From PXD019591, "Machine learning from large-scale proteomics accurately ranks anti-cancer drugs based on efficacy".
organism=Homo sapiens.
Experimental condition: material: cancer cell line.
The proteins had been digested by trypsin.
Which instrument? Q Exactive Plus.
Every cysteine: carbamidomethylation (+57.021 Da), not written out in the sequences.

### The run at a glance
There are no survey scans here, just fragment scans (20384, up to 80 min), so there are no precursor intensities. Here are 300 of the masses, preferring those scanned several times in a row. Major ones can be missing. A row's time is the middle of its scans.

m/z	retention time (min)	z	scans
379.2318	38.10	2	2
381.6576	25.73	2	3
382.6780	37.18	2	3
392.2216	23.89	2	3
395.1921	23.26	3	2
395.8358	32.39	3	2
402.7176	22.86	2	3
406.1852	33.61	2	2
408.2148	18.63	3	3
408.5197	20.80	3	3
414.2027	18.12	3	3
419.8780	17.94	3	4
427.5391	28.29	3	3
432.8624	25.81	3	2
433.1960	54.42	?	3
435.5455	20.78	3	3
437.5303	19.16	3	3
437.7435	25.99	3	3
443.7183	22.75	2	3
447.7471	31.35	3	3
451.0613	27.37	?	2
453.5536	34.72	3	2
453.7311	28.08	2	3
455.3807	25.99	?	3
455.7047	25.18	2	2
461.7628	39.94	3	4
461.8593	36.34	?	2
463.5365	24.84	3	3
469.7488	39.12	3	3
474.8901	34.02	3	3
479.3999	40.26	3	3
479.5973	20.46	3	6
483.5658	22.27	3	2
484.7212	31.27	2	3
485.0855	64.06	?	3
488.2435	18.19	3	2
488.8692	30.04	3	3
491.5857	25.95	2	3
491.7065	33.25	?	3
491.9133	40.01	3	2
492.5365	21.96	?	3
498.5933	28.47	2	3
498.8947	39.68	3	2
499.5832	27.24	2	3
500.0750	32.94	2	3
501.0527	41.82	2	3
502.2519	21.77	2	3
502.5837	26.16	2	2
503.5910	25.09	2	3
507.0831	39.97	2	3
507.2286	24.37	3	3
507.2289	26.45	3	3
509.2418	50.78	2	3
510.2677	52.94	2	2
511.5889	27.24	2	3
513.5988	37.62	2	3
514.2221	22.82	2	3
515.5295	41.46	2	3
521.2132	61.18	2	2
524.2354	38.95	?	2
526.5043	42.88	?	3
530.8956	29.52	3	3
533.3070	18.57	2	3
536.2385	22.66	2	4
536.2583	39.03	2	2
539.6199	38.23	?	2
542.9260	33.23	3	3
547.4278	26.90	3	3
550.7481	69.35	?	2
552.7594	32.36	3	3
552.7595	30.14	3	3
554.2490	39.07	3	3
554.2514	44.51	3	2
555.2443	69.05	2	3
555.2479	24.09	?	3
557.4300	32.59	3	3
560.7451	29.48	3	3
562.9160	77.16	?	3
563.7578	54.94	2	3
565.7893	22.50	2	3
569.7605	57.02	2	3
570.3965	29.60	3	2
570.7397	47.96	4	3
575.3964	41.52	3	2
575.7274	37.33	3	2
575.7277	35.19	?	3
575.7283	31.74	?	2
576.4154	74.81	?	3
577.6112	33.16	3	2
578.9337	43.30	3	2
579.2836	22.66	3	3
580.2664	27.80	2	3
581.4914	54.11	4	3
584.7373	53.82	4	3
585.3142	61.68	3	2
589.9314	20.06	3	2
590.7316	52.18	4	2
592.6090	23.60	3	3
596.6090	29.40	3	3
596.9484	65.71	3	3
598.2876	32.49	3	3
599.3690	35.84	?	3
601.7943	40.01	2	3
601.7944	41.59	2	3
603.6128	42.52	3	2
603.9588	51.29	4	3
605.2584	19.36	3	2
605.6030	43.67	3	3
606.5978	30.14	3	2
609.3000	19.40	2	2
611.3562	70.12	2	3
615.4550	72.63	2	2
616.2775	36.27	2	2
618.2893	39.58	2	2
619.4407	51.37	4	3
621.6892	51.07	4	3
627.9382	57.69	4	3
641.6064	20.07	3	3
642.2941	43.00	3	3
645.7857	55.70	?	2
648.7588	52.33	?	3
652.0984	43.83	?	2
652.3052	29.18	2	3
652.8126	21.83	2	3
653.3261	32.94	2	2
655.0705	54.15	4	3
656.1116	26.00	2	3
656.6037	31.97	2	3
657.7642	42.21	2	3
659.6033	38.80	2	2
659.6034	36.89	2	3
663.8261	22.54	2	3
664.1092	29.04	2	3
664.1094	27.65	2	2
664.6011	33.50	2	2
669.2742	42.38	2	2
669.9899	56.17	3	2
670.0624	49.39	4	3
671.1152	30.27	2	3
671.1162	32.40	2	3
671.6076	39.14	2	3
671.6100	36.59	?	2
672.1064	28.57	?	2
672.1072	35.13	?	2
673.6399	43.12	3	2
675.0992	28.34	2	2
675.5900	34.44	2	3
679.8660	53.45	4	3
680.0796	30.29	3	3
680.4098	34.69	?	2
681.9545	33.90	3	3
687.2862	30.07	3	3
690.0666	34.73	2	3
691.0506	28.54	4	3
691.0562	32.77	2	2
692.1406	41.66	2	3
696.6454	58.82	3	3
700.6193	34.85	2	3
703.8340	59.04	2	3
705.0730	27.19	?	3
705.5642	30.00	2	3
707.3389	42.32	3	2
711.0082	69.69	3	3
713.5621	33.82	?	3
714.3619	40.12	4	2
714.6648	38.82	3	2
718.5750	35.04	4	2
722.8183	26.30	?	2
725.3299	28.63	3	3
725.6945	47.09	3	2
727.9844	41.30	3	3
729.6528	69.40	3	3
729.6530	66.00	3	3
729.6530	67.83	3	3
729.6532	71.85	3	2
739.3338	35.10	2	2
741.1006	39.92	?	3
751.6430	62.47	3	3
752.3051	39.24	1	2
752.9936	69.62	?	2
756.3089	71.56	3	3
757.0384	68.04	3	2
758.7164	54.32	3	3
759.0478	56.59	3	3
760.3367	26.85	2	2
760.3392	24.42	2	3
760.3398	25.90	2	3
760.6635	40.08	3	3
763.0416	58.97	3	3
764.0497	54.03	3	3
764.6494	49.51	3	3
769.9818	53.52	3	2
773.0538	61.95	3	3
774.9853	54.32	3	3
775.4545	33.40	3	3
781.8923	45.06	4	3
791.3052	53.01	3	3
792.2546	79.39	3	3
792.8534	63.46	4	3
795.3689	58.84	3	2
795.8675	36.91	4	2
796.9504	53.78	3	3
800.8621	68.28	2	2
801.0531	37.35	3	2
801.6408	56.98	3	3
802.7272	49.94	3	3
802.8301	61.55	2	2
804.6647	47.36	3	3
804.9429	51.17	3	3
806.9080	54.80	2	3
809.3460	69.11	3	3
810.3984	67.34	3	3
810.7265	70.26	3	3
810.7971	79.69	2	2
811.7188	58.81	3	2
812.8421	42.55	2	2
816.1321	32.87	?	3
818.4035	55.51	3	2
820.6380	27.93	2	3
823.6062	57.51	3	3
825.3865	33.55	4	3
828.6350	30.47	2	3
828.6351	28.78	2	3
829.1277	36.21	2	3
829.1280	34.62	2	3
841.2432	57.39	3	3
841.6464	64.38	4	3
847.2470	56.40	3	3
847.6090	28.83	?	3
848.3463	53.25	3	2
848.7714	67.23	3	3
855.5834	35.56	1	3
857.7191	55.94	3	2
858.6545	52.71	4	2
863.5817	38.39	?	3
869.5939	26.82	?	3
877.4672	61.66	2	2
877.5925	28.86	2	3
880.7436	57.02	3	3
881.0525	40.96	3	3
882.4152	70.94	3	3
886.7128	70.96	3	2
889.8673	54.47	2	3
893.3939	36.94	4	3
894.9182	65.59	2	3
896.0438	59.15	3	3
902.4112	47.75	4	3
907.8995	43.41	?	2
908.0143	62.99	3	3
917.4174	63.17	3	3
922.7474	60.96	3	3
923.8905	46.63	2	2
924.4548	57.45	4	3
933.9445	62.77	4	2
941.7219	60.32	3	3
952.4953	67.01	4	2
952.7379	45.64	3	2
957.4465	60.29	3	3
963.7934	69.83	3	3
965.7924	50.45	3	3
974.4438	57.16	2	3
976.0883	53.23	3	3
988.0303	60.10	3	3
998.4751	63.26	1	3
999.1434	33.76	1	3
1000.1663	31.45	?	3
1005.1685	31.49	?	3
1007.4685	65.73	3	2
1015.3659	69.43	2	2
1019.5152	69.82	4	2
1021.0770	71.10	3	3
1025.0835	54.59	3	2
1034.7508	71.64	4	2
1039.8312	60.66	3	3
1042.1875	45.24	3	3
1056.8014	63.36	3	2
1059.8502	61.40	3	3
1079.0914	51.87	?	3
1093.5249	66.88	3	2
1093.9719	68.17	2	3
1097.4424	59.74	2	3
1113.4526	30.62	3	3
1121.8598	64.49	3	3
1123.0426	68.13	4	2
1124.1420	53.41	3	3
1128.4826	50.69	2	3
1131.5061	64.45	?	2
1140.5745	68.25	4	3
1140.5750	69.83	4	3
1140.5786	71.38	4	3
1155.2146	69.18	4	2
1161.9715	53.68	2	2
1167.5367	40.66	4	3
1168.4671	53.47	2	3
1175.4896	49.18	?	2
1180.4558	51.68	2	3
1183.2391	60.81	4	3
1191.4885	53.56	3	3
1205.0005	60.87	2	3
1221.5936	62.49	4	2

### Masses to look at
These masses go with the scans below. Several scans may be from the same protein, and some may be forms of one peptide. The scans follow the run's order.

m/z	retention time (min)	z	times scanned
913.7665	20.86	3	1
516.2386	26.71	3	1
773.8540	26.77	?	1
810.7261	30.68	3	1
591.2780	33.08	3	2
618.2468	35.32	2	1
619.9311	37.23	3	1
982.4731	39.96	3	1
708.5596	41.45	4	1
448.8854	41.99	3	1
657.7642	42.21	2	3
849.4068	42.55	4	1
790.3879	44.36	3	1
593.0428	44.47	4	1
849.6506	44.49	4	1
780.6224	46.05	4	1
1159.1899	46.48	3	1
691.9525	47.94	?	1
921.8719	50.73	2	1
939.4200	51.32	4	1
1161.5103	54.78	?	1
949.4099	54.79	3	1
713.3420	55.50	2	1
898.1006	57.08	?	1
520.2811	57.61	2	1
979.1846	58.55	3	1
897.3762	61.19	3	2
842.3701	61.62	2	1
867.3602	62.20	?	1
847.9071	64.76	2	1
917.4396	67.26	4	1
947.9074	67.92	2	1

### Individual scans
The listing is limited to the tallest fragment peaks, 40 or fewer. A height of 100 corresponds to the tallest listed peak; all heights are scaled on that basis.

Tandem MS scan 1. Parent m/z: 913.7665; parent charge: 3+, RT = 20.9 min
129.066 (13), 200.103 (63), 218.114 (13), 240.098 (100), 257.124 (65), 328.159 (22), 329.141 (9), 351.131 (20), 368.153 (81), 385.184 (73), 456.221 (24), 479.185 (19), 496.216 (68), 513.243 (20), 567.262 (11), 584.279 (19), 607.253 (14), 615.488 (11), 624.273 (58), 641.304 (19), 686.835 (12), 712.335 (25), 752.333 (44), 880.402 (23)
Call: QQQQQQQGAVGHGYYM[Oxidation]AGGTSQKSR
Conf.: possible
From: Angiomotin-like protein 1 (AMOTL1, Q8IY63), if the peptide is right
Ion assignments: 129.066 = internal-GA | 240.098 = b2-NH3 | 257.124 = b2 | 368.153 = b3-NH3 | 385.184 = b3 | 496.216 = b4-NH3 | 513.243 = b4 | 624.273 = b5-NH3 | 641.304 = b5 | 752.333 = b6-NH3 | 880.402 = b7-NH3

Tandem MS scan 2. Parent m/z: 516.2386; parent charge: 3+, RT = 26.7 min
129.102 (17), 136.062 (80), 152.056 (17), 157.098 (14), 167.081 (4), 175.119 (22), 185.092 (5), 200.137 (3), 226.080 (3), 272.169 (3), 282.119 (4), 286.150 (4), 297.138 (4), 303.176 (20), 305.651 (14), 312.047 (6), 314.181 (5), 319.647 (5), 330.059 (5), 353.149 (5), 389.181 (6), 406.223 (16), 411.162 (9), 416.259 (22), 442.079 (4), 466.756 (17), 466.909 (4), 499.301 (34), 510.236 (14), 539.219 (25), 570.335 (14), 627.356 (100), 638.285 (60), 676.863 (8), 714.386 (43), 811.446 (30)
Call: VGSHEQPSGAT[Phospho]LQR
Conf.: confident
From: Protein MTSS 2 (MTSS2, Q765P7)
Ion assignments: 129.102 = a2 | 157.098 = b2 | 167.081 = internal-PS-H2O | 175.119 = y1 | 185.092 = internal-PS | 282.119 = internal-GSH | 286.150 = y2-NH3 | 303.176 = y2 | 314.181 = y6-H3PO4^2 | 319.647 = b6^2 | 406.223 = y8-H3PO4^2 | 411.162 = internal-GSHE | 416.259 = y3 | 499.301 = y4-H3PO4 | 510.236 = b5 | 570.335 = y5-H3PO4 | 627.356 = y6-H3PO4 | 638.285 = b6 | 714.386 = y7-H3PO4 | 811.446 = y8-H3PO4

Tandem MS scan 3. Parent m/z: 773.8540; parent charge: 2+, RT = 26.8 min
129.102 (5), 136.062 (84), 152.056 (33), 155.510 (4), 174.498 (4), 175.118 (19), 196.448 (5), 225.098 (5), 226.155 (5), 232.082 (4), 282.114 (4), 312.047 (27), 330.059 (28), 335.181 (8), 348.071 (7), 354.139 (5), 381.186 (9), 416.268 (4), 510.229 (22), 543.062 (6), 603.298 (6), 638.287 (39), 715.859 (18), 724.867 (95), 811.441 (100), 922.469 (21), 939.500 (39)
Same neutral mass as scan 2, at another charge and at about the same time. A modification may sit on another residue here, which would move the fragments between the two sites. The peaks in common include scan 2's b5, b6 and y1.
Call: VGSHEQPS[Phospho]GATLQR
Conf.: likely
Lower-ranked matches: VGSHEQPSGAT[Phospho]LQR, unlikely
From: Protein MTSS 2 (MTSS2, Q765P7)
Ion assignments (top candidate): 129.102 = a2 | 175.118 = y1 | 225.098 = internal-SH | 354.139 = internal-SHE | 381.186 = b4 | 510.229 = b5 | 603.298 = y11-H3PO4^2 | 638.287 = b6 | 724.867 = parent-H3PO4^2 | 811.441 = y8-H3PO4 | 939.500 = y9-H3PO4

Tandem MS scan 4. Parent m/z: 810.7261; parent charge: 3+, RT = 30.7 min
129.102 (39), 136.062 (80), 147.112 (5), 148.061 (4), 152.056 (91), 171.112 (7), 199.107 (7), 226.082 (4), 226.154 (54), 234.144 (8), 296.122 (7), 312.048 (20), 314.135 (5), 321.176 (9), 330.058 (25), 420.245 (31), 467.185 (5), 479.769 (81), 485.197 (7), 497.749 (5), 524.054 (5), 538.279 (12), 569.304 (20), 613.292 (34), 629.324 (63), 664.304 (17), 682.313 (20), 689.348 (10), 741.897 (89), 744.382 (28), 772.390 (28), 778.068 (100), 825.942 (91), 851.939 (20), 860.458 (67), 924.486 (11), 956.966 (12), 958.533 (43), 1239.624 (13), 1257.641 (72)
Call: TPDGNKS[Phospho]PAPKPSDLRPGDVSSK
Conf.: confident
From: Isoform 4 of Caldesmon (CALD1, Q05682-4) (or a close relative)
Ion assignments: 129.102 = y1-H2O | 147.112 = y1 | 171.112 = a2 | 199.107 = b2 | 226.154 = internal-PK | 234.144 = y2 | 296.122 = b3-H2O | 314.135 = b3 | 321.176 = y3 | 420.245 = y4 | 467.185 = b5-H2O | 479.769 = y9^2 | 485.197 = b5 | 538.279 = b11-H3PO4^2 | 569.304 = internal-PSDLR | 613.292 = b6 | 629.324 = y12^2 | 682.313 = b7-H3PO4 | 689.348 = y7 | 741.897 = y14^2 | 744.382 = b15-H3PO4^2 | 778.068 = parent-H3PO4^3 | 825.942 = y16^2 | 860.458 = y17-H3PO4^2 | 958.533 = y9 | 1239.624 = y12-H2O | 1257.641 = y12

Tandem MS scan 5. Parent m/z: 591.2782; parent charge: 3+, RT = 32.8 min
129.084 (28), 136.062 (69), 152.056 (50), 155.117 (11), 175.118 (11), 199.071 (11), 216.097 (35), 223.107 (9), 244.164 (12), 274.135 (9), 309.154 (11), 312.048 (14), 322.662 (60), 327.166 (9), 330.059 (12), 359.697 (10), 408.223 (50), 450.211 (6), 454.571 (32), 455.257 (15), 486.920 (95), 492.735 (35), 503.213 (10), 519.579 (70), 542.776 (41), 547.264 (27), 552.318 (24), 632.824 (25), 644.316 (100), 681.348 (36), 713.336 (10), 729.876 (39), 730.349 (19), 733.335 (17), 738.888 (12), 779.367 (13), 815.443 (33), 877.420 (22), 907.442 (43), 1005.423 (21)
Call: TNPPTQKPPS[Phospho]PPMSGR
Conf.: confident
From: Abl interactor 1 (ABI1, Q8IZP0)
Ion assignments: 175.118 = y1 | 199.071 = b2-NH3 | 216.097 = b2 | 274.135 = y5^2 | 309.154 = internal-NPP | 322.662 = y6^2 | 327.166 = internal-PTQ | 450.211 = y4 | 455.257 = internal-PTQK | 503.213 = y9^2 | 519.579 = y14^3 | 547.264 = y5 | 632.824 = y12-H3PO4^2 | 644.316 = y6 | 681.348 = y13-H3PO4^2 | 713.336 = y7-H3PO4 | 729.876 = y14-H3PO4^2 | 907.442 = y9-H3PO4 | 1005.423 = y9

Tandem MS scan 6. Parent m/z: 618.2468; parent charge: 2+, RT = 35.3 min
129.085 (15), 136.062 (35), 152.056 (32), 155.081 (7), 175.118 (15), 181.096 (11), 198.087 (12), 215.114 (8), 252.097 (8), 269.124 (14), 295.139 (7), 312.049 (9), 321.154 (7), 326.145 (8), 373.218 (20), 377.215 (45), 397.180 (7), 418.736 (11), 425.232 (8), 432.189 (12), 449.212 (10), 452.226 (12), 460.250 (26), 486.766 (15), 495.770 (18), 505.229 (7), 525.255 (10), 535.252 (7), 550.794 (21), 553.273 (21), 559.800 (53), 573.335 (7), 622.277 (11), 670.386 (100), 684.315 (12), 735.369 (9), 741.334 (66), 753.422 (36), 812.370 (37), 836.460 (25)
Call: GAS[Phospho]QAGMTGYGR
Conf.: confident
From: Transgelin (TAGLN, Q01995)
Ion assignments: 175.118 = y1 | 198.087 = b3-H3PO4 | 215.114 = y2-NH3 | 326.145 = b4-H3PO4 | 397.180 = b5-H3PO4 | 452.226 = y4 | 505.229 = y10-H3PO4^2 | 553.273 = y5 | 684.315 = y6 | 741.334 = y7 | 812.370 = y8

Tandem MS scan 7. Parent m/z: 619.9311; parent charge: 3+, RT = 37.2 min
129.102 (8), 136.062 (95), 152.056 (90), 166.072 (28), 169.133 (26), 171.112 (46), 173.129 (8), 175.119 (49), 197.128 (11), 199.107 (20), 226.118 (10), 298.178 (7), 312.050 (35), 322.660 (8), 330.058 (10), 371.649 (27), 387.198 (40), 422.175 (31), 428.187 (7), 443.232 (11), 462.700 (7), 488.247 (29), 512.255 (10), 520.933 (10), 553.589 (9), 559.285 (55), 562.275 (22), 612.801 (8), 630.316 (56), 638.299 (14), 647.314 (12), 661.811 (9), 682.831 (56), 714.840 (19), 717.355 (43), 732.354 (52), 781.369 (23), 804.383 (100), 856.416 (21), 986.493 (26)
Call: TPVAS[Phospho]THS[Phospho]ISSAATPDR
Conf.: probable
Lower-ranked matches: T[Phospho]PVASTHS[Phospho]ISSAATPDR, unlikely
From: MAP/microtubule affinity-regulating kinase 3 (MARK3, P27448)
Ion assignments (top candidate): 169.133 = internal-PV-CO | 171.112 = a2 | 175.119 = y1 | 197.128 = internal-PV | 199.107 = b2 | 298.178 = b3 | 387.198 = y3 | 422.175 = b8-H3PO4^2 | 488.247 = y4 | 559.285 = y5 | 562.275 = y11-H3PO4^2 | 612.801 = y12-H3PO4^2 | 630.316 = y6 | 717.355 = y7 | 781.369 = y15-H3PO4^2 | 804.383 = y8 | 986.493 = y10-H3PO4

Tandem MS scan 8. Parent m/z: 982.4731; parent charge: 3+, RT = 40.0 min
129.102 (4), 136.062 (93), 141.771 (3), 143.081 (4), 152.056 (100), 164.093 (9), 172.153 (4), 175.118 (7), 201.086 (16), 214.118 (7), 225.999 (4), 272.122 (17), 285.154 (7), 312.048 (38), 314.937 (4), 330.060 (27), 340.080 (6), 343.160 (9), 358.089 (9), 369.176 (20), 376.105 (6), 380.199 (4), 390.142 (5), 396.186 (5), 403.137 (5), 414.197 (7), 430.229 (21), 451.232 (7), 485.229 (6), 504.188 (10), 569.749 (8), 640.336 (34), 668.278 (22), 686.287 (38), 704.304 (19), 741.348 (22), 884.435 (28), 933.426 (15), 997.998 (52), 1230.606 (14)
Call: AEAAAAPTVAPGPAQPGHVSPTPATTS[Phospho]PGEK
Conf.: unlikely
Lower-ranked matches: AEAAAAPTVAPGPAQPGHVS[Phospho]PTPATTSPGEK, unlikely
From: Numb-like protein (NUMBL, Q9Y6R0), if the peptide is right
Ion assignments (top candidate): 129.102 = y1-H2O | 201.086 = b2 | 272.122 = b3 | 343.160 = b4 | 396.186 = b5-H2O | 414.197 = b5 | 430.229 = y4 | 485.229 = b6 | 997.998 = y21-H3PO4^2

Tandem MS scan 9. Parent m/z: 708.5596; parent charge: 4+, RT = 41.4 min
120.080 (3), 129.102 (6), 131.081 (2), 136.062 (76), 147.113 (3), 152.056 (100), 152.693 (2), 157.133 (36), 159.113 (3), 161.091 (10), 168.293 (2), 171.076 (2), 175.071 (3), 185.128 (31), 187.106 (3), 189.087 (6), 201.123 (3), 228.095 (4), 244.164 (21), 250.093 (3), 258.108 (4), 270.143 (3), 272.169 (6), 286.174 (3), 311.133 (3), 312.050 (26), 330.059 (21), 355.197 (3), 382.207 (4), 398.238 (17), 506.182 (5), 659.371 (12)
Call: LATSSASSQSHTFISSVESECHSS[Phospho]PK
Conf.: unlikely
Lower-ranked matches: LATSSASSQSHTFISSVESECHS[Phospho]SPK, unlikely; LATSSASSQSHTFISSVES[Phospho]ECHSSPK, unlikely
From: Serine/threonine-protein kinase greatwall (MASTL, Q96GX5), if the peptide is right
Ion assignments (top candidate): 120.080 = immonium F | 129.102 = y1-H2O | 147.113 = y1 | 157.133 = a2 | 185.128 = b2 | 244.164 = y2 | 286.174 = b3 | 355.197 = b4-H2O | 506.182 = y8^2

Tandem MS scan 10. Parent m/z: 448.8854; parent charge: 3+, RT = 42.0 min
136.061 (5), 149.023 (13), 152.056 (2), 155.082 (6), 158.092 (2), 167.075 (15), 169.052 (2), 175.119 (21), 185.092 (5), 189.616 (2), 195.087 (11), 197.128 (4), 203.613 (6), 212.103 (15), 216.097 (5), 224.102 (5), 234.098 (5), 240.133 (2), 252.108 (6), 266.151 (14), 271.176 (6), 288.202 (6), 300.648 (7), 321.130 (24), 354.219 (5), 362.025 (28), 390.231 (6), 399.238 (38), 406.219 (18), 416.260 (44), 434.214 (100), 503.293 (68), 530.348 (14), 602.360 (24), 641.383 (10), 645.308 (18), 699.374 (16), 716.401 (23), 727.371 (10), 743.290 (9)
Call: HGGS[Phospho]LPNVSQLR
Conf.: confident
From: CREB-regulated transcription coactivator 3 (CRTC3, Q6UUV7)
Ion assignments: 158.092 = y1-NH3 | 175.119 = y1 | 195.087 = b2 | 212.103 = internal-PN | 216.097 = internal-SQ | 234.098 = b3-H2O | 252.108 = b3 | 271.176 = y2-NH3 | 288.202 = y2 | 321.130 = b4-H3PO4 | 399.238 = y3-NH3 | 416.260 = y3 | 434.214 = b5-H3PO4 | 503.293 = y4 | 602.360 = y5 | 645.308 = b7-H3PO4 | 699.374 = y6-NH3 | 716.401 = y6 | 743.290 = b7

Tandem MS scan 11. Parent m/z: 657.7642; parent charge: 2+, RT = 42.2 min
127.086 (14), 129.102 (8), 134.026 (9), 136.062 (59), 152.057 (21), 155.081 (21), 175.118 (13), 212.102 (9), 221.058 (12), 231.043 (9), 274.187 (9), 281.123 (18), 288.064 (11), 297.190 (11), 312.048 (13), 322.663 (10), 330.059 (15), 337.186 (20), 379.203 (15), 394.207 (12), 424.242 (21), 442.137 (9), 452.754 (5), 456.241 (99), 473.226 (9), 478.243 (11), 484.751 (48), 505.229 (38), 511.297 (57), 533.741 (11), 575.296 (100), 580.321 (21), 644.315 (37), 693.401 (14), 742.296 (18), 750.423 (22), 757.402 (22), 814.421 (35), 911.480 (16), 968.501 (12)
Call: none found

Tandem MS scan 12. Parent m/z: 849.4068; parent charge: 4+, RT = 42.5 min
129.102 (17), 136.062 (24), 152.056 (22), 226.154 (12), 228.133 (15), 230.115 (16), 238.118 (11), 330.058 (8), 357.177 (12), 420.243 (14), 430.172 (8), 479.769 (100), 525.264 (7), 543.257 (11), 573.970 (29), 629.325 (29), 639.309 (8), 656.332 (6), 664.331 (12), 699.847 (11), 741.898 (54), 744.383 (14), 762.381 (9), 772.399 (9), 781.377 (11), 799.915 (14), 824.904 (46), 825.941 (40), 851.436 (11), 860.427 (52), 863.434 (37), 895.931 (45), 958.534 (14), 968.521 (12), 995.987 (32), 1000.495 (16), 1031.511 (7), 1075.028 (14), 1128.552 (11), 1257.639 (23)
Relative to scan 4, the neutral mass is about 964.44 Da heavier. Shared peaks include that scan's y4, y9, y9^2, y12, y12^2, y14^2 and y16^2.
Call: INEWLTKT[Phospho]PDGNKS[Phospho]PAPKPSDLRPGDVSSK
Conf.: likely
Lower-ranked matches: INEWLT[Phospho]KTPDGNKS[Phospho]PAPKPSDLRPGDVSSK, unlikely
From: Isoform 4 of Caldesmon (CALD1, Q05682-4) (or a close relative)
Ion assignments (top candidate): 129.102 = y1-H2O | 226.154 = internal-PK | 228.133 = b2 | 357.177 = b3 | 420.243 = y4 | 430.172 = internal-NEW | 479.769 = y9^2 | 525.264 = internal-PKPSD | 543.257 = b4 | 629.325 = y12^2 | 639.309 = b5-NH3 | 656.332 = b5 | 741.898 = y14^2 | 824.904 = parent-H3PO4^4 | 825.941 = y16^2 | 958.534 = y9 | 968.521 = b8-H3PO4 | 1257.639 = y12

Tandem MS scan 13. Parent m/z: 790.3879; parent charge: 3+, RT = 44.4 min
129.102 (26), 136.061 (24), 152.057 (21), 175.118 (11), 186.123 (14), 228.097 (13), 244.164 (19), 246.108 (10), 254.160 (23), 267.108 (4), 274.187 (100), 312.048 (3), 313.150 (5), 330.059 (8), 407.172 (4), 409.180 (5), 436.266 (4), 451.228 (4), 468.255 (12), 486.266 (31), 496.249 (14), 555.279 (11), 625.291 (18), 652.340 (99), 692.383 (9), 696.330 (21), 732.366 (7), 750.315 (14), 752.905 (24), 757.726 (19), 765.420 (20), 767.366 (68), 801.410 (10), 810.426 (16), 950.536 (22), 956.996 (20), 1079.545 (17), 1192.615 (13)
Call: SSALHEAAPSQLEGKLPS[Phospho]PDVR
Conf.: confident
From: Uncharacterized protein C1orf198 (C1orf198, Q9H425)
Ion assignments: 175.118 = y1 | 186.123 = internal-GK | 228.097 = b3-H2O | 246.108 = b3 | 267.108 = internal-HE | 274.187 = y2 | 313.150 = b6^2 | 409.180 = internal-HEAA | 451.228 = internal-ALHE | 468.255 = y4-H2O | 486.266 = y4 | 496.249 = b5 | 555.279 = internal-PSQLE | 625.291 = b6 | 652.340 = y6-H3PO4 | 696.330 = b7 | 732.366 = y20^3 | 750.315 = y6 | 752.905 = y14-H3PO4^2 | 757.726 = parent-H3PO4^3 | 765.420 = y7-H3PO4 | 767.366 = b8 | 801.410 = b16-H2O^2 | 810.426 = b16^2 | 950.536 = y9-H3PO4 | 956.996 = y18-H3PO4^2

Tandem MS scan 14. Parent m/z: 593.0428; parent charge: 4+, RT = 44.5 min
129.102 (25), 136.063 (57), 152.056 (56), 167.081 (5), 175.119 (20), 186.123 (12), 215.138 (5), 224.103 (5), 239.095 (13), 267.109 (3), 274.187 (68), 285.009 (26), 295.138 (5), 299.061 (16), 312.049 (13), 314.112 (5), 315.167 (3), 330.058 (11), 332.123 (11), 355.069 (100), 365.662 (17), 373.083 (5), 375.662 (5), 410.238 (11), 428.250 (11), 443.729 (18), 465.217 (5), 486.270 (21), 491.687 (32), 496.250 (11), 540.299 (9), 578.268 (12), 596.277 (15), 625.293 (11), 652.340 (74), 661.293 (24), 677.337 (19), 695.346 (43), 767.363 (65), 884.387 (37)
The same neutral mass as scan 13, in a different charge state and at about the same time. Shared peaks include that scan's b5, b6, b8, y1, y2 and y4.
Call: SSALHEAAPSQLEGKLPS[Phospho]PDVR
Conf.: probable
From: Uncharacterized protein C1orf198 (C1orf198, Q9H425)
Ion assignments: 175.119 = y1 | 274.187 = y2 | 315.167 = internal-EGK | 375.662 = y6^2 | 428.250 = internal-LEGK | 486.270 = y4 | 496.250 = b5 | 540.299 = y10-H3PO4^2 | 625.293 = b6 | 652.340 = y6-H3PO4 | 767.363 = b8

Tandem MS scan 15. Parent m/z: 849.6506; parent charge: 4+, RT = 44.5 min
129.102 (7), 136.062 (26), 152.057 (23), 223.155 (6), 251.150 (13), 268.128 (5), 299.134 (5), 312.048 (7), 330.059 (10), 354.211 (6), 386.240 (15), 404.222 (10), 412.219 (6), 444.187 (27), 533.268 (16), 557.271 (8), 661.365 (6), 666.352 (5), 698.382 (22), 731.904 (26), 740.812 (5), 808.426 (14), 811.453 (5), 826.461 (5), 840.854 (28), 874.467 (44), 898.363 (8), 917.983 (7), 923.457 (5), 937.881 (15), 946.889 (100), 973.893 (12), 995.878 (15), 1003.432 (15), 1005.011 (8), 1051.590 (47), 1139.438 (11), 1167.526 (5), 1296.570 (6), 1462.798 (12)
Call: ATS[Phospho]PLCTSTASMVSSSPSTPSNIPQKPSQPAAK
Conf.: unlikely
Lower-ranked matches: ATSPLCTS[Phospho]TASMVSSSPSTPSNIPQKPSQPAAK, unlikely; AT[Phospho]SPLCTSTASMVSSSPSTPSNIPQKPSQPAAK, unlikely
From: CAP-Gly domain-containing linker protein 1 (CLIP1, P30622), if the peptide is right
Ion assignments (top candidate): 129.102 = y1-H2O | 299.134 = internal-PSN | 354.211 = internal-PQK | 386.240 = y4 | 412.219 = internal-PSNI | 666.352 = internal-PQKPSQ | 698.382 = y7 | 731.904 = y14^2 | 874.467 = y17^2 | 917.983 = y18^2 | 1005.011 = y20^2 | 1051.590 = y10 | 1139.438 = b11-H2O | 1462.798 = y14

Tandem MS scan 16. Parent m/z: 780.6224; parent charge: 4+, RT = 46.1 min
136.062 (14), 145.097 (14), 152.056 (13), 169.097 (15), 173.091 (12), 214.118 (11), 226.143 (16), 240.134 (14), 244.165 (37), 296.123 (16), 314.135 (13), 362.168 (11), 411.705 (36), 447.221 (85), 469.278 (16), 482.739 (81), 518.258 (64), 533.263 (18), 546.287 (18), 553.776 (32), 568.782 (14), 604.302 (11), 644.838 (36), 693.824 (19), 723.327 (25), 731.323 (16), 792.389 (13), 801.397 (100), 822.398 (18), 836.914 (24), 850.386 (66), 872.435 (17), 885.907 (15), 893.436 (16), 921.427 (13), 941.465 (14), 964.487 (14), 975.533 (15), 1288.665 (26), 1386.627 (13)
Call: TAPAAPAEDAVAAAAAAPSEPSEPSRPS[Phospho]PQPK
Conf.: likely
Lower-ranked matches: TAPAAPAEDAVAAAAAAPSEPSEPS[Phospho]RPSPQPK, unlikely
From: Pleckstrin homology-like domain family A member 2 (PHLDA2, Q53GA4)
Ion assignments (top candidate): 145.097 = a2 | 169.097 = internal-AP | 173.091 = b2 | 214.118 = internal-AAA | 240.134 = internal-APA | 244.165 = y2 | 296.123 = internal-PSE-H2O | 314.135 = internal-PSE | 469.278 = y4 | 644.838 = y12-H3PO4^2 | 693.824 = y12^2 | 801.397 = y15-H3PO4^2 | 836.914 = y16-H3PO4^2 | 850.386 = y15^2 | 872.435 = y17-H3PO4^2 | 885.907 = y16^2 | 921.427 = y17^2 | 975.533 = y9-H3PO4 | 1288.665 = y12-H3PO4 | 1386.627 = y12

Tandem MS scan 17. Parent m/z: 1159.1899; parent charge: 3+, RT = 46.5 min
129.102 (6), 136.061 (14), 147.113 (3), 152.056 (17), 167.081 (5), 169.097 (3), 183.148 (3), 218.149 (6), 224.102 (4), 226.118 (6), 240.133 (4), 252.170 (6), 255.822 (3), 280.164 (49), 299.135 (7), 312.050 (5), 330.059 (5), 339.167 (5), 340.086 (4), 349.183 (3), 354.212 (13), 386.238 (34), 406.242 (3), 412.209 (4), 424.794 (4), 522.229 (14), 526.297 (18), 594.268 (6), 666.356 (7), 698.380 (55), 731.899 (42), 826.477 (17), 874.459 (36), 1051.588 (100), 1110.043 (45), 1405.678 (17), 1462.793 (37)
Call: ATS[Phospho]PLCTSTASMVSSS[Phospho]PSTPSNIPQKPSQPAAK
Conf.: unlikely
Lower-ranked matches: ATS[Phospho]PLCTSTASMVS[Phospho]SSPSTPSNIPQKPSQPAAK, unlikely; ATS[Phospho]PLCTSTASMVSS[Phospho]SPSTPSNIPQKPSQPAAK, unlikely; ATS[Phospho]PLCTSTAS[Phospho]MVSSSPSTPSNIPQKPSQPAAK, unlikely
From: CAP-Gly domain-containing linker protein 1 (CLIP1, P30622), if the peptide is right
Ion assignments (top candidate): 129.102 = y1-H2O | 147.113 = y1 | 169.097 = internal-PA | 218.149 = y2 | 226.118 = internal-PQ | 240.133 = internal-PAA | 299.135 = internal-PSN | 339.167 = b4-H3PO4 | 340.086 = b3 | 354.212 = internal-PQK | 386.238 = y4 | 526.297 = y10^2 | 666.356 = internal-PQKPSQ | 698.380 = y7 | 731.899 = y14^2 | 826.477 = y8 | 874.459 = y17^2 | 1051.588 = y10 | 1462.793 = y14

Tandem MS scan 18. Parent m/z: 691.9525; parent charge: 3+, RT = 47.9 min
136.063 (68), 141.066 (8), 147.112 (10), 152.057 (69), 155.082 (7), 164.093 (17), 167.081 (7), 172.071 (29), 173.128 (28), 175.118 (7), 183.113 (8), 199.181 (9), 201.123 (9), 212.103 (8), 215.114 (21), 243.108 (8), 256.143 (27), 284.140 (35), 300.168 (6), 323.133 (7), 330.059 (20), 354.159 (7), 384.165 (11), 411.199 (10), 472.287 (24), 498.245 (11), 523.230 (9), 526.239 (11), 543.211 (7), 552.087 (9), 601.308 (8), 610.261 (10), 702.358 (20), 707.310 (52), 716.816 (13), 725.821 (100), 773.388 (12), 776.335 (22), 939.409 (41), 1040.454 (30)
Call: GGGAPWPGGAQTYS[Phospho]PSSTCR
Conf.: confident
From: Protein MTSS 2 (MTSS2, Q765P7)
Ion assignments: 172.071 = b3 | 175.118 = y1 | 212.103 = internal-PGG | 215.114 = a4 | 243.108 = b4 | 354.159 = y6^2 | 411.199 = internal-PGGAQ | 498.245 = a6 | 523.230 = y4 | 526.239 = b6 | 610.261 = y5 | 707.310 = y6 | 725.821 = y14-H3PO4^2 | 776.335 = y7-H3PO4

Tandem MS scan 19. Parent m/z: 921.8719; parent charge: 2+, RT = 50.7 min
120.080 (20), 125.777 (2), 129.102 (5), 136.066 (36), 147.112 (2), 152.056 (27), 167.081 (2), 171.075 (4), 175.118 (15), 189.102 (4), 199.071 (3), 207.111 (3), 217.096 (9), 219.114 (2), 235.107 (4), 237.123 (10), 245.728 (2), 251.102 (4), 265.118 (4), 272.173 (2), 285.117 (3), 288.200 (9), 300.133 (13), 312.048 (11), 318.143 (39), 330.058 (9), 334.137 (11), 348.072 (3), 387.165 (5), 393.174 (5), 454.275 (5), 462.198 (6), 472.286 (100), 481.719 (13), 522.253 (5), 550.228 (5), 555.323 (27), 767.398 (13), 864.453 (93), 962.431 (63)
Call: FSTYS[Phospho]QSPPDT[Phospho]PSLR
Conf.: possible
Lower-ranked matches: FST[Phospho]YSQSPPDT[Phospho]PSLR, unlikely; FSTYSQS[Phospho]PPDT[Phospho]PSLR, unlikely
From: Rho family-interacting cell polarization regulator 1 (RIPOR1, Q6ZS17)
Ion assignments (top candidate): 120.080 = immonium F | 175.118 = y1 | 207.111 = a2 | 217.096 = b2-H2O | 235.107 = b2 | 237.123 = internal-TY-CO | 265.118 = internal-TY | 288.200 = y2 | 318.143 = b3-H2O | 454.275 = y4-H2O | 472.286 = y4 | 481.719 = y8^2 | 555.323 = y5-H3PO4 | 767.398 = y7-H3PO4 | 864.453 = y8-H3PO4 | 962.431 = y8

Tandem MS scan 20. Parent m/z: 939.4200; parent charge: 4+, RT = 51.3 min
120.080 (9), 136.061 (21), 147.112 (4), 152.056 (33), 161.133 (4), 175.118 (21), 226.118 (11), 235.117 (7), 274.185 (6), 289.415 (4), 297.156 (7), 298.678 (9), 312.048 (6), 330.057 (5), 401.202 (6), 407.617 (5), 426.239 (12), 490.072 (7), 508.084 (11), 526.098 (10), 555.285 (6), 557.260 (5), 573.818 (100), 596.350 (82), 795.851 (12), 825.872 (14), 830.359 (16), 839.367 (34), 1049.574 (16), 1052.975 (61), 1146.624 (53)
Call: HPPLYSDHSPLCADSLGQEPGAASFQNDS[Phospho]PPQVR
Conf.: possible
From: Protein Shroom2 (SHROOM2, Q13796), if the peptide is right
Ion assignments: 120.080 = immonium F | 175.118 = y1 | 226.118 = internal-PQ | 235.117 = b2 | 274.185 = y2 | 297.156 = internal-PGAA | 298.678 = y5^2 | 557.260 = b10-H2O^2 | 596.350 = y5 | 795.851 = b14^2 | 825.872 = y15^2 | 830.359 = b15-H2O^2 | 839.367 = b15^2 | 1052.975 = b19^2

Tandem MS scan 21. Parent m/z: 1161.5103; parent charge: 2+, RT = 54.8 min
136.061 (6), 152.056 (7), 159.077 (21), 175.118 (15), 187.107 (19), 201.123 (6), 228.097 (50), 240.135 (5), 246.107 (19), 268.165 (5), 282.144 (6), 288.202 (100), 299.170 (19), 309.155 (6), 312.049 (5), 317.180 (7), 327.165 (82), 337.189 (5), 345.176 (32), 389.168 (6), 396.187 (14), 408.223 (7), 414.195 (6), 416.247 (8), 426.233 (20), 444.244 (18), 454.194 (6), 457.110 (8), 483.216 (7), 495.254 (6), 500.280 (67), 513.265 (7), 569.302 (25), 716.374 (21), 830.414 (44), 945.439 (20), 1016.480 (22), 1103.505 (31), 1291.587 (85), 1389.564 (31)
Call: SASVVSSDSISTSADNFS[Phospho]PDLR
Conf.: confident
From: Phosphatidylinositol-3,5-bisphosphate 3-phosphatase MTMR2 (MTMR2, Q13614)
Ion assignments: 159.077 = b2 | 175.118 = y1 | 187.107 = internal-SV | 201.123 = internal-SI | 228.097 = b3-H2O | 246.107 = b3 | 288.202 = y2 | 317.180 = a4 | 327.165 = b4-H2O | 345.176 = b4 | 389.168 = internal-VSSD | 416.247 = a5 | 426.233 = b5-H2O | 444.244 = b5 | 500.280 = y4 | 513.265 = b6-H2O | 569.302 = y5-H3PO4 | 716.374 = y6-H3PO4 | 830.414 = y7-H3PO4 | 945.439 = y8-H3PO4 | 1016.480 = y9-H3PO4 | 1291.587 = y12-H3PO4 | 1389.564 = y12

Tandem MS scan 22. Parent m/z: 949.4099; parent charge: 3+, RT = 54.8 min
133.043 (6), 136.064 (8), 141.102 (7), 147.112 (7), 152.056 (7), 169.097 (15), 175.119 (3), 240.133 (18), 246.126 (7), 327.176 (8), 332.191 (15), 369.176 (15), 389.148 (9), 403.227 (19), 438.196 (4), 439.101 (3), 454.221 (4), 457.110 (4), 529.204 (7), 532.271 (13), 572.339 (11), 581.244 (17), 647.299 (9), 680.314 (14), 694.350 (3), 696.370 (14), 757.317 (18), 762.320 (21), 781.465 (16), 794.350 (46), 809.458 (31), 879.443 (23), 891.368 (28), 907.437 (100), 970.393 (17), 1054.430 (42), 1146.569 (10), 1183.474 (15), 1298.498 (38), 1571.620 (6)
Call: RS[Phospho]TGVVNIPAAECLDEYEDDEAGQK
Conf.: likely
Lower-ranked matches: RST[Phospho]GVVNIPAAECLDEYEDDEAGQK, unlikely
From: PRKC apoptosis WT1 regulator protein (PAWR, Q96IZ0)
Ion assignments (top candidate): 133.043 = immonium C(cam) | 141.102 = internal-PA-CO | 147.112 = y1 | 169.097 = internal-PA | 240.133 = internal-PAA | 327.176 = b3-H3PO4 | 332.191 = y3 | 369.176 = internal-PAAE | 389.148 = internal-CLD | 403.227 = y4 | 454.221 = b8^2 | 529.204 = internal-PAAEC | 532.271 = y5 | 581.244 = b5 | 647.299 = y6 | 680.314 = b6 | 696.370 = b7-H3PO4 | 762.320 = y7 | 794.350 = b7 | 809.458 = b8-H3PO4 | 879.443 = a8 | 891.368 = y8 | 907.437 = b8 | 970.393 = y17^2 | 1054.430 = y9 | 1146.569 = b11 | 1183.474 = y10 | 1298.498 = y11 | 1571.620 = y13

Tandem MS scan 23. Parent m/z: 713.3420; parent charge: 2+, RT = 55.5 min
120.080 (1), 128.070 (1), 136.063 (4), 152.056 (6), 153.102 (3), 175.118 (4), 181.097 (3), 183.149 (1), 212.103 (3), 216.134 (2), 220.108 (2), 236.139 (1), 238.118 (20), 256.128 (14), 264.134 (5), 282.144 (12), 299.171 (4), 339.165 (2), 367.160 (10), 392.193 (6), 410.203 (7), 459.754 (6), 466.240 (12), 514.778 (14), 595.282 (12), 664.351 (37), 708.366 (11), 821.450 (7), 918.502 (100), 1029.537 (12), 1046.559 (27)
Call: T[Phospho]PTQPLLESGFR
Conf.: confident
From: Tensin-1 (TNS1, Q9HBL0)
Ion assignments: 120.080 = immonium F | 175.118 = y1 | 181.097 = b2-H3PO4 | 282.144 = b3-H3PO4 | 410.203 = b4-H3PO4 | 459.754 = y8^2 | 466.240 = y4 | 514.778 = y9-H2O^2 | 595.282 = y5 | 664.351 = parent-H3PO4^2 | 708.366 = y6 | 821.450 = y7 | 918.502 = y8 | 1029.537 = y9-NH3 | 1046.559 = y9

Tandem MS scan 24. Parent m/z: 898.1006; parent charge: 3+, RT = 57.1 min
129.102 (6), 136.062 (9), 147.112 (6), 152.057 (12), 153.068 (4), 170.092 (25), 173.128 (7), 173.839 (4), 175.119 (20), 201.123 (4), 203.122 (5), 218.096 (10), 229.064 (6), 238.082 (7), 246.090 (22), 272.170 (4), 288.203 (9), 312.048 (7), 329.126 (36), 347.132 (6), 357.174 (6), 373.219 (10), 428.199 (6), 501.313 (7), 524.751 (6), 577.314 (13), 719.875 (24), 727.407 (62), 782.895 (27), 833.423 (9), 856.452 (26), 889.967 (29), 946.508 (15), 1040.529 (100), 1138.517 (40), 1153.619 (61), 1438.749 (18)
Call: NMTVEQLLTGS[Phospho]PTSPTVEPEKPTR
Conf.: probable
From: (E3-independent) E2 ubiquitin-conjugating enzyme (UBE2O, Q9C0C9)
Ion assignments: 173.128 = internal-TV-CO | 175.119 = y1 | 201.123 = internal-TV | 218.096 = a2 | 229.064 = b2-NH3 | 246.090 = b2 | 329.126 = b3-H2O | 357.174 = internal-VEQ | 373.219 = y3 | 428.199 = b4-H2O | 501.313 = y4 | 577.314 = y10^2 | 719.875 = y13^2 | 727.407 = y6 | 782.895 = y15-H3PO4^2 | 833.423 = y16-H3PO4^2 | 856.452 = y7 | 889.967 = y17-H3PO4^2 | 946.508 = y18-H3PO4^2 | 1153.619 = y10 | 1438.749 = y13

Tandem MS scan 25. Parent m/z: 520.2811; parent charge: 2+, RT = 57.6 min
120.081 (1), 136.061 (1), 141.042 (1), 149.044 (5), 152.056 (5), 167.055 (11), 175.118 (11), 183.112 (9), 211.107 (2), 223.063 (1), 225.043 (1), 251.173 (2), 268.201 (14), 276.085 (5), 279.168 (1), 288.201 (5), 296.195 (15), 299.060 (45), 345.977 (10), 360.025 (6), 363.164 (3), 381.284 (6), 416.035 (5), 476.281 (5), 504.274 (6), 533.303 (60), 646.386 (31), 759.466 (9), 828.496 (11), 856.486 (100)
Call: LS[Phospho]LIGSTLR
Conf.: confident
From: Dedicator of cytokinesis protein 10 (DOCK10, Q96BY6)
Ion assignments: 175.118 = y1 | 183.112 = b2-H3PO4 | 288.201 = y2 | 296.195 = b3-H3PO4 | 476.281 = y4 | 533.303 = y5 | 646.386 = y6 | 759.466 = y7 | 828.496 = y8-H3PO4

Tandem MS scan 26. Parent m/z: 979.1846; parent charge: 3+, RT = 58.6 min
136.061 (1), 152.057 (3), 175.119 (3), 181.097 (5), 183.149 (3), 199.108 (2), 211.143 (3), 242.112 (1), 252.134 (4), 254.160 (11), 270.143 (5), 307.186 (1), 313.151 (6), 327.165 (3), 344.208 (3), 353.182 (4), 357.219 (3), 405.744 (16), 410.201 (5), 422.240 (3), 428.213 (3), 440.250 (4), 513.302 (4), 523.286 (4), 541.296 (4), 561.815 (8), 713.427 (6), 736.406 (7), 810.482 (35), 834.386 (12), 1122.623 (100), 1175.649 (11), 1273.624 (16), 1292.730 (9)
Call: RPAS[Phospho]TAGLPTAGLPTATGLPSGAPPGVATIR
Conf.: possible
Lower-ranked matches: RPAST[Phospho]AGLPTAGLPTATGLPSGAPPGVATIR, unlikely
From: Protein MTSS 2 (MTSS2, Q765P7)
Ion assignments (top candidate): 175.119 = y1 | 181.097 = internal-PT-H2O | 183.149 = internal-LP-CO | 199.108 = internal-PT | 211.143 = internal-LP | 242.112 = internal-PSG | 252.134 = internal-PPG | 254.160 = b2 | 270.143 = internal-PTA | 307.186 = b3-H2O | 313.151 = internal-PSGA | 327.165 = internal-PTAG | 357.219 = y7^2 | 405.744 = y8^2 | 410.201 = internal-PSGAP | 422.240 = internal-PPGVA | 428.213 = internal-PTATG | 440.250 = internal-PTAGL | 523.286 = internal-PPGVAT | 541.296 = internal-PTATGL | 561.815 = y12^2 | 713.427 = y7 | 736.406 = b8-H3PO4 | 810.482 = y8 | 834.386 = b8 | 1122.623 = y12 | 1175.649 = b13-H3PO4 | 1273.624 = b13 | 1292.730 = y14

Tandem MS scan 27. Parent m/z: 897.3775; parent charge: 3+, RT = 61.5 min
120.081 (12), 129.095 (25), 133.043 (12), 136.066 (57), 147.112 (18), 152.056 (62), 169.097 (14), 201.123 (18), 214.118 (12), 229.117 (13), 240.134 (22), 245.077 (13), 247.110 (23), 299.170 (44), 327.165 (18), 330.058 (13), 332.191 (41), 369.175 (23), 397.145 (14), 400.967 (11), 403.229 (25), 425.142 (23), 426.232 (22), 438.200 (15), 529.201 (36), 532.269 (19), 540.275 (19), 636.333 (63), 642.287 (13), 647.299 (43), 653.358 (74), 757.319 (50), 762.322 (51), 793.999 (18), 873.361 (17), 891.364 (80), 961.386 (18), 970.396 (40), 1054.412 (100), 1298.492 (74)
Call: S[Phospho]TGVVNIPAAECLDEYEDDEAGQK
Conf.: possible
Lower-ranked matches: ST[Phospho]GVVNIPAAECLDEYEDDEAGQK, possible
From: PRKC apoptosis WT1 regulator protein (PAWR, Q96IZ0)
Ion assignments (top candidate): 133.043 = immonium C(cam) | 147.112 = y1 | 169.097 = internal-PA | 201.123 = internal-LD-CO | 214.118 = internal-VN | 229.117 = internal-LD | 240.134 = internal-PAA | 245.077 = internal-DE | 327.165 = b4-H3PO4 | 332.191 = y3 | 369.175 = internal-PAAE | 397.145 = a4 | 403.229 = y4 | 425.142 = b4 | 426.232 = b5-H3PO4 | 529.201 = internal-PAAEC | 532.269 = y5 | 540.275 = b6-H3PO4 | 642.287 = internal-PAAECL | 647.299 = y6 | 653.358 = b7-H3PO4 | 762.322 = y7 | 873.361 = y8-H2O | 891.364 = y8 | 961.386 = y17-H2O^2 | 970.396 = y17^2 | 1054.412 = y9 | 1298.492 = y11

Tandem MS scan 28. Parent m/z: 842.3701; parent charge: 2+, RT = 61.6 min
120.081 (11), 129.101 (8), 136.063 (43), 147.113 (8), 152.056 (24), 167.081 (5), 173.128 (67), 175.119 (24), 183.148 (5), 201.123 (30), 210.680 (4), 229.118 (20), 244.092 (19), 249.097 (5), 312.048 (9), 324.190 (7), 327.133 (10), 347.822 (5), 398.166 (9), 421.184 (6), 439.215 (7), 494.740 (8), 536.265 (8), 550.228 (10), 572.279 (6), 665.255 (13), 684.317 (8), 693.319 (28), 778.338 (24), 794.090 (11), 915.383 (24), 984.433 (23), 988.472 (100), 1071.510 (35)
Call: SIAGDAT[Phospho]PLLDEMDR
Conf.: confident
From: Transcription elongation factor SPT6 (SUPT6H, Q7KZ85)
Ion assignments: 173.128 = a2 | 175.119 = y1 | 201.123 = b2 | 229.118 = internal-LD | 244.092 = internal-AGD | 421.184 = y3 | 494.740 = y8^2 | 536.265 = y9-H3PO4^2 | 550.228 = y4 | 665.255 = y5 | 693.319 = y13-H3PO4^2 | 778.338 = y6 | 988.472 = y8 | 1071.510 = y9-H3PO4

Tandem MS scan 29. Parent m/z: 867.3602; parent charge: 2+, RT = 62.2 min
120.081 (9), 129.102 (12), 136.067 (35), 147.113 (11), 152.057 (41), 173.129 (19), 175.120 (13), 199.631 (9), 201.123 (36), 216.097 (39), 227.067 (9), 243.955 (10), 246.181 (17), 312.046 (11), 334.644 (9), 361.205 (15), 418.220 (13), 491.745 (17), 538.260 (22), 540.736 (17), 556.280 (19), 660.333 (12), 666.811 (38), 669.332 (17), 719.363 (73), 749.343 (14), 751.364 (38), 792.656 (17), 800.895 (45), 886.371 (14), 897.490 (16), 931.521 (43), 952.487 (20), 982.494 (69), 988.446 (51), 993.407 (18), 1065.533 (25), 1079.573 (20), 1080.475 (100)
Call: TVGTNT[Phospho]PPS[Phospho]PGFGWR
Conf.: possible
Lower-ranked matches: TVGT[Phospho]NTPPS[Phospho]PGFGWR, possible
From: Tensin-1 (TNS1, Q9HBL0)
Ion assignments (top candidate): 120.081 = immonium F | 173.129 = a2 | 175.120 = y1 | 201.123 = b2 | 216.097 = internal-TN | 361.205 = y2 | 418.220 = y3 | 491.745 = y9-H3PO4^2 | 540.736 = y9^2 | 556.280 = b6-H3PO4 | 719.363 = y6 | 886.371 = y7 | 982.494 = y9-H3PO4 | 1080.475 = y9

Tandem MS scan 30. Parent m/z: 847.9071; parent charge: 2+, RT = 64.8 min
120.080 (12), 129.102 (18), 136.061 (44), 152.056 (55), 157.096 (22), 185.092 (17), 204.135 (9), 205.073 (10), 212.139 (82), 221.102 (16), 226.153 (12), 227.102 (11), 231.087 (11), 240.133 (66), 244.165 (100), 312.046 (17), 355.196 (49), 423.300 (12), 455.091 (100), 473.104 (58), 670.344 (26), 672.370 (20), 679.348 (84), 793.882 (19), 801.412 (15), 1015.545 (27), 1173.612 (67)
Call: GS[Phospho]LPSGTTIEWLEPK
Conf.: probable
From: Oxysterol-binding protein-related protein 11 (OSBPL11, Q9BXB4)
Ion assignments: 129.102 = y1-H2O | 157.096 = internal-PS-CO | 185.092 = internal-PS | 226.153 = y2-H2O | 227.102 = internal-EP | 240.133 = b3-H3PO4 | 244.165 = y2 | 355.196 = y3-H2O | 670.344 = y12-H2O^2 | 672.370 = y5 | 679.348 = y12^2 | 801.412 = y6 | 1015.545 = y8 | 1173.612 = y10

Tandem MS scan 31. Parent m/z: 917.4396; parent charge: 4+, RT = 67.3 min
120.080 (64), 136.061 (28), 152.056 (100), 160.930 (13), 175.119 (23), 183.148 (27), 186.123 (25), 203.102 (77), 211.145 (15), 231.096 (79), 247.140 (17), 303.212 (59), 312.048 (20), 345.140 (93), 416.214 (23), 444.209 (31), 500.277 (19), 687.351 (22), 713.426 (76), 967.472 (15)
Call: TENVFVDEPLIHATTYIPLMDNADSS[Phospho]PVVDKR
Conf.: possible
Lower-ranked matches: TENVFVDEPLIHATTYIPLMDNADS[Phospho]SPVVDKR, unlikely
From: Kinectin (KTN1, Q86UP2), if the peptide is right
Ion assignments (top candidate): 120.080 = immonium F | 175.119 = y1 | 183.148 = internal-PL-CO | 203.102 = a2 | 211.145 = internal-PL | 231.096 = b2 | 303.212 = y2 | 345.140 = b3 | 416.214 = a4 | 444.209 = b4 | 500.277 = y4-NH3 | 713.426 = y6 | 967.472 = y8

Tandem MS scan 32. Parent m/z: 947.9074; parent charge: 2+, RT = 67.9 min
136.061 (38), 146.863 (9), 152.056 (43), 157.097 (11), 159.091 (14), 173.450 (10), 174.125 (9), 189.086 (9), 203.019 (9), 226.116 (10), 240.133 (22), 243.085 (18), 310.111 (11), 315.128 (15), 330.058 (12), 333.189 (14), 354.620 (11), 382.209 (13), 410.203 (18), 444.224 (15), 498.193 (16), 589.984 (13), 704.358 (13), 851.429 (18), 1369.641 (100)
Call: TSS[Phospho]GLGGSTTDFLEEWK
Conf.: likely
Lower-ranked matches: TS[Phospho]SGLGGSTTDFLEEWK, unlikely
From: PRKC apoptosis WT1 regulator protein (PAWR, Q96IZ0), if the peptide is right
Ion assignments (top candidate): 159.091 = immonium W | 189.086 = b2 | 315.128 = b4-H3PO4 | 333.189 = y2 | 444.224 = y3-H2O | 704.358 = y5 | 851.429 = y6 | 1369.641 = y12

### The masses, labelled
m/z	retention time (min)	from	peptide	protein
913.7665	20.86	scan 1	QQQQQQQGAVGHGYYM[Oxidation]AGGTSQKSR (uncertain)	AMOTL1, if the peptide is right
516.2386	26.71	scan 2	VGSHEQPSGAT[Phospho]LQR	MTSS2
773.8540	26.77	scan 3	VGSHEQPS[Phospho]GATLQR (site uncertain)	MTSS2
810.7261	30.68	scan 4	TPDGNKS[Phospho]PAPKPSDLRPGDVSSK	CALD1 (or a close relative)
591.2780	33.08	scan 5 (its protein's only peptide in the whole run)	TNPPTQKPPS[Phospho]PPMSGR	ABI1 (rests on one peptide)
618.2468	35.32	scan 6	GAS[Phospho]QAGMTGYGR	TAGLN
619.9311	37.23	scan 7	TPVAS[Phospho]THS[Phospho]ISSAATPDR (site uncertain)	MARK3
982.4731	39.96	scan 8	AEAAAAPTVAPGPAQPGHVSPTPATTS[Phospho]PGEK (only a guess)	NUMBL, if the peptide is right
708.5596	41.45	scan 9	LATSSASSQSHTFISSVESECHSS[Phospho]PK (only a guess)	MASTL, if the peptide is right
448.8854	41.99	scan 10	HGGS[Phospho]LPNVSQLR	CRTC3
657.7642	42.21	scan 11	unlabelled	-
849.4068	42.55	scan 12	INEWLTKT[Phospho]PDGNKS[Phospho]PAPKPSDLRPGDVSSK (site uncertain)	CALD1 (or a close relative)
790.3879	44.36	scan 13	SSALHEAAPSQLEGKLPS[Phospho]PDVR	C1orf198
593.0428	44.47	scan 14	SSALHEAAPSQLEGKLPS[Phospho]PDVR	C1orf198
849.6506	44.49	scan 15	ATS[Phospho]PLCTSTASMVSSSPSTPSNIPQKPSQPAAK (only a guess)	CLIP1, if the peptide is right
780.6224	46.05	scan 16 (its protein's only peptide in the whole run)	TAPAAPAEDAVAAAAAAPSEPSEPSRPS[Phospho]PQPK (site uncertain)	PHLDA2 (rests on one peptide)
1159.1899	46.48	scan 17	ATS[Phospho]PLCTSTASMVSSS[Phospho]PSTPSNIPQKPSQPAAK (only a guess)	CLIP1, if the peptide is right
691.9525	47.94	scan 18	GGGAPWPGGAQTYS[Phospho]PSSTCR	MTSS2
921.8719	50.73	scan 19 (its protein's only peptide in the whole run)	FSTYS[Phospho]QSPPDT[Phospho]PSLR (site uncertain)	RIPOR1 (rests on one peptide)
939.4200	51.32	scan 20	HPPLYSDHSPLCADSLGQEPGAASFQNDS[Phospho]PPQVR (uncertain)	SHROOM2, if the peptide is right
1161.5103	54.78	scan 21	SASVVSSDSISTSADNFS[Phospho]PDLR	MTMR2
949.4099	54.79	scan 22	RS[Phospho]TGVVNIPAAECLDEYEDDEAGQK (site uncertain)	PAWR
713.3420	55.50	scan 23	T[Phospho]PTQPLLESGFR	TNS1
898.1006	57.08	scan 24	NMTVEQLLTGS[Phospho]PTSPTVEPEKPTR	UBE2O
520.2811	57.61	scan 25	LS[Phospho]LIGSTLR	DOCK10
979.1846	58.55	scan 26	RPAS[Phospho]TAGLPTAGLPTATGLPSGAPPGVATIR (site uncertain)	MTSS2
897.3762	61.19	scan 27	S[Phospho]TGVVNIPAAECLDEYEDDEAGQK (site uncertain)	PAWR
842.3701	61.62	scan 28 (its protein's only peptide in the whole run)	SIAGDAT[Phospho]PLLDEMDR	SUPT6H (rests on one peptide)
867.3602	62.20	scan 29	TVGTNT[Phospho]PPS[Phospho]PGFGWR (site uncertain)	TNS1
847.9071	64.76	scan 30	GS[Phospho]LPSGTTIEWLEPK	OSBPL11
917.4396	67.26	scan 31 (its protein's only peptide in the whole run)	TENVFVDEPLIHATTYIPLMDNADSS[Phospho]PVVDKR (only a guess)	KTN1, if the peptide is right (rests on one peptide)
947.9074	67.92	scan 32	TSS[Phospho]GLGGSTTDFLEEWK (uncertain)	PAWR, if the peptide is right

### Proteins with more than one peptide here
- Scans 2, 3, 18 and 26: 3 peptides of Protein MTSS 2 (MTSS2, Q765P7). These scans cover residues 287-306, 381-394 and 535-565 of its 747 residues.
- Scans 4 and 12: 2 peptides of Isoform 4 of Caldesmon (CALD1, Q05682-4). These scans cover residues 491-520 of its 538 residues. Each could also come from a close relative.
- Scans 22 and 27: 2 peptides of PRKC apoptosis WT1 regulator protein (PAWR, Q96IZ0). These scans cover residues 161-185 of its 340 residues. Scan 32 may belong here too.
- Scans 23 and 29: 2 peptides of Tensin-1 (TNS1, Q9HBL0). These scans cover residues 1209-1220 and 1288-1302 of its 1839 residues.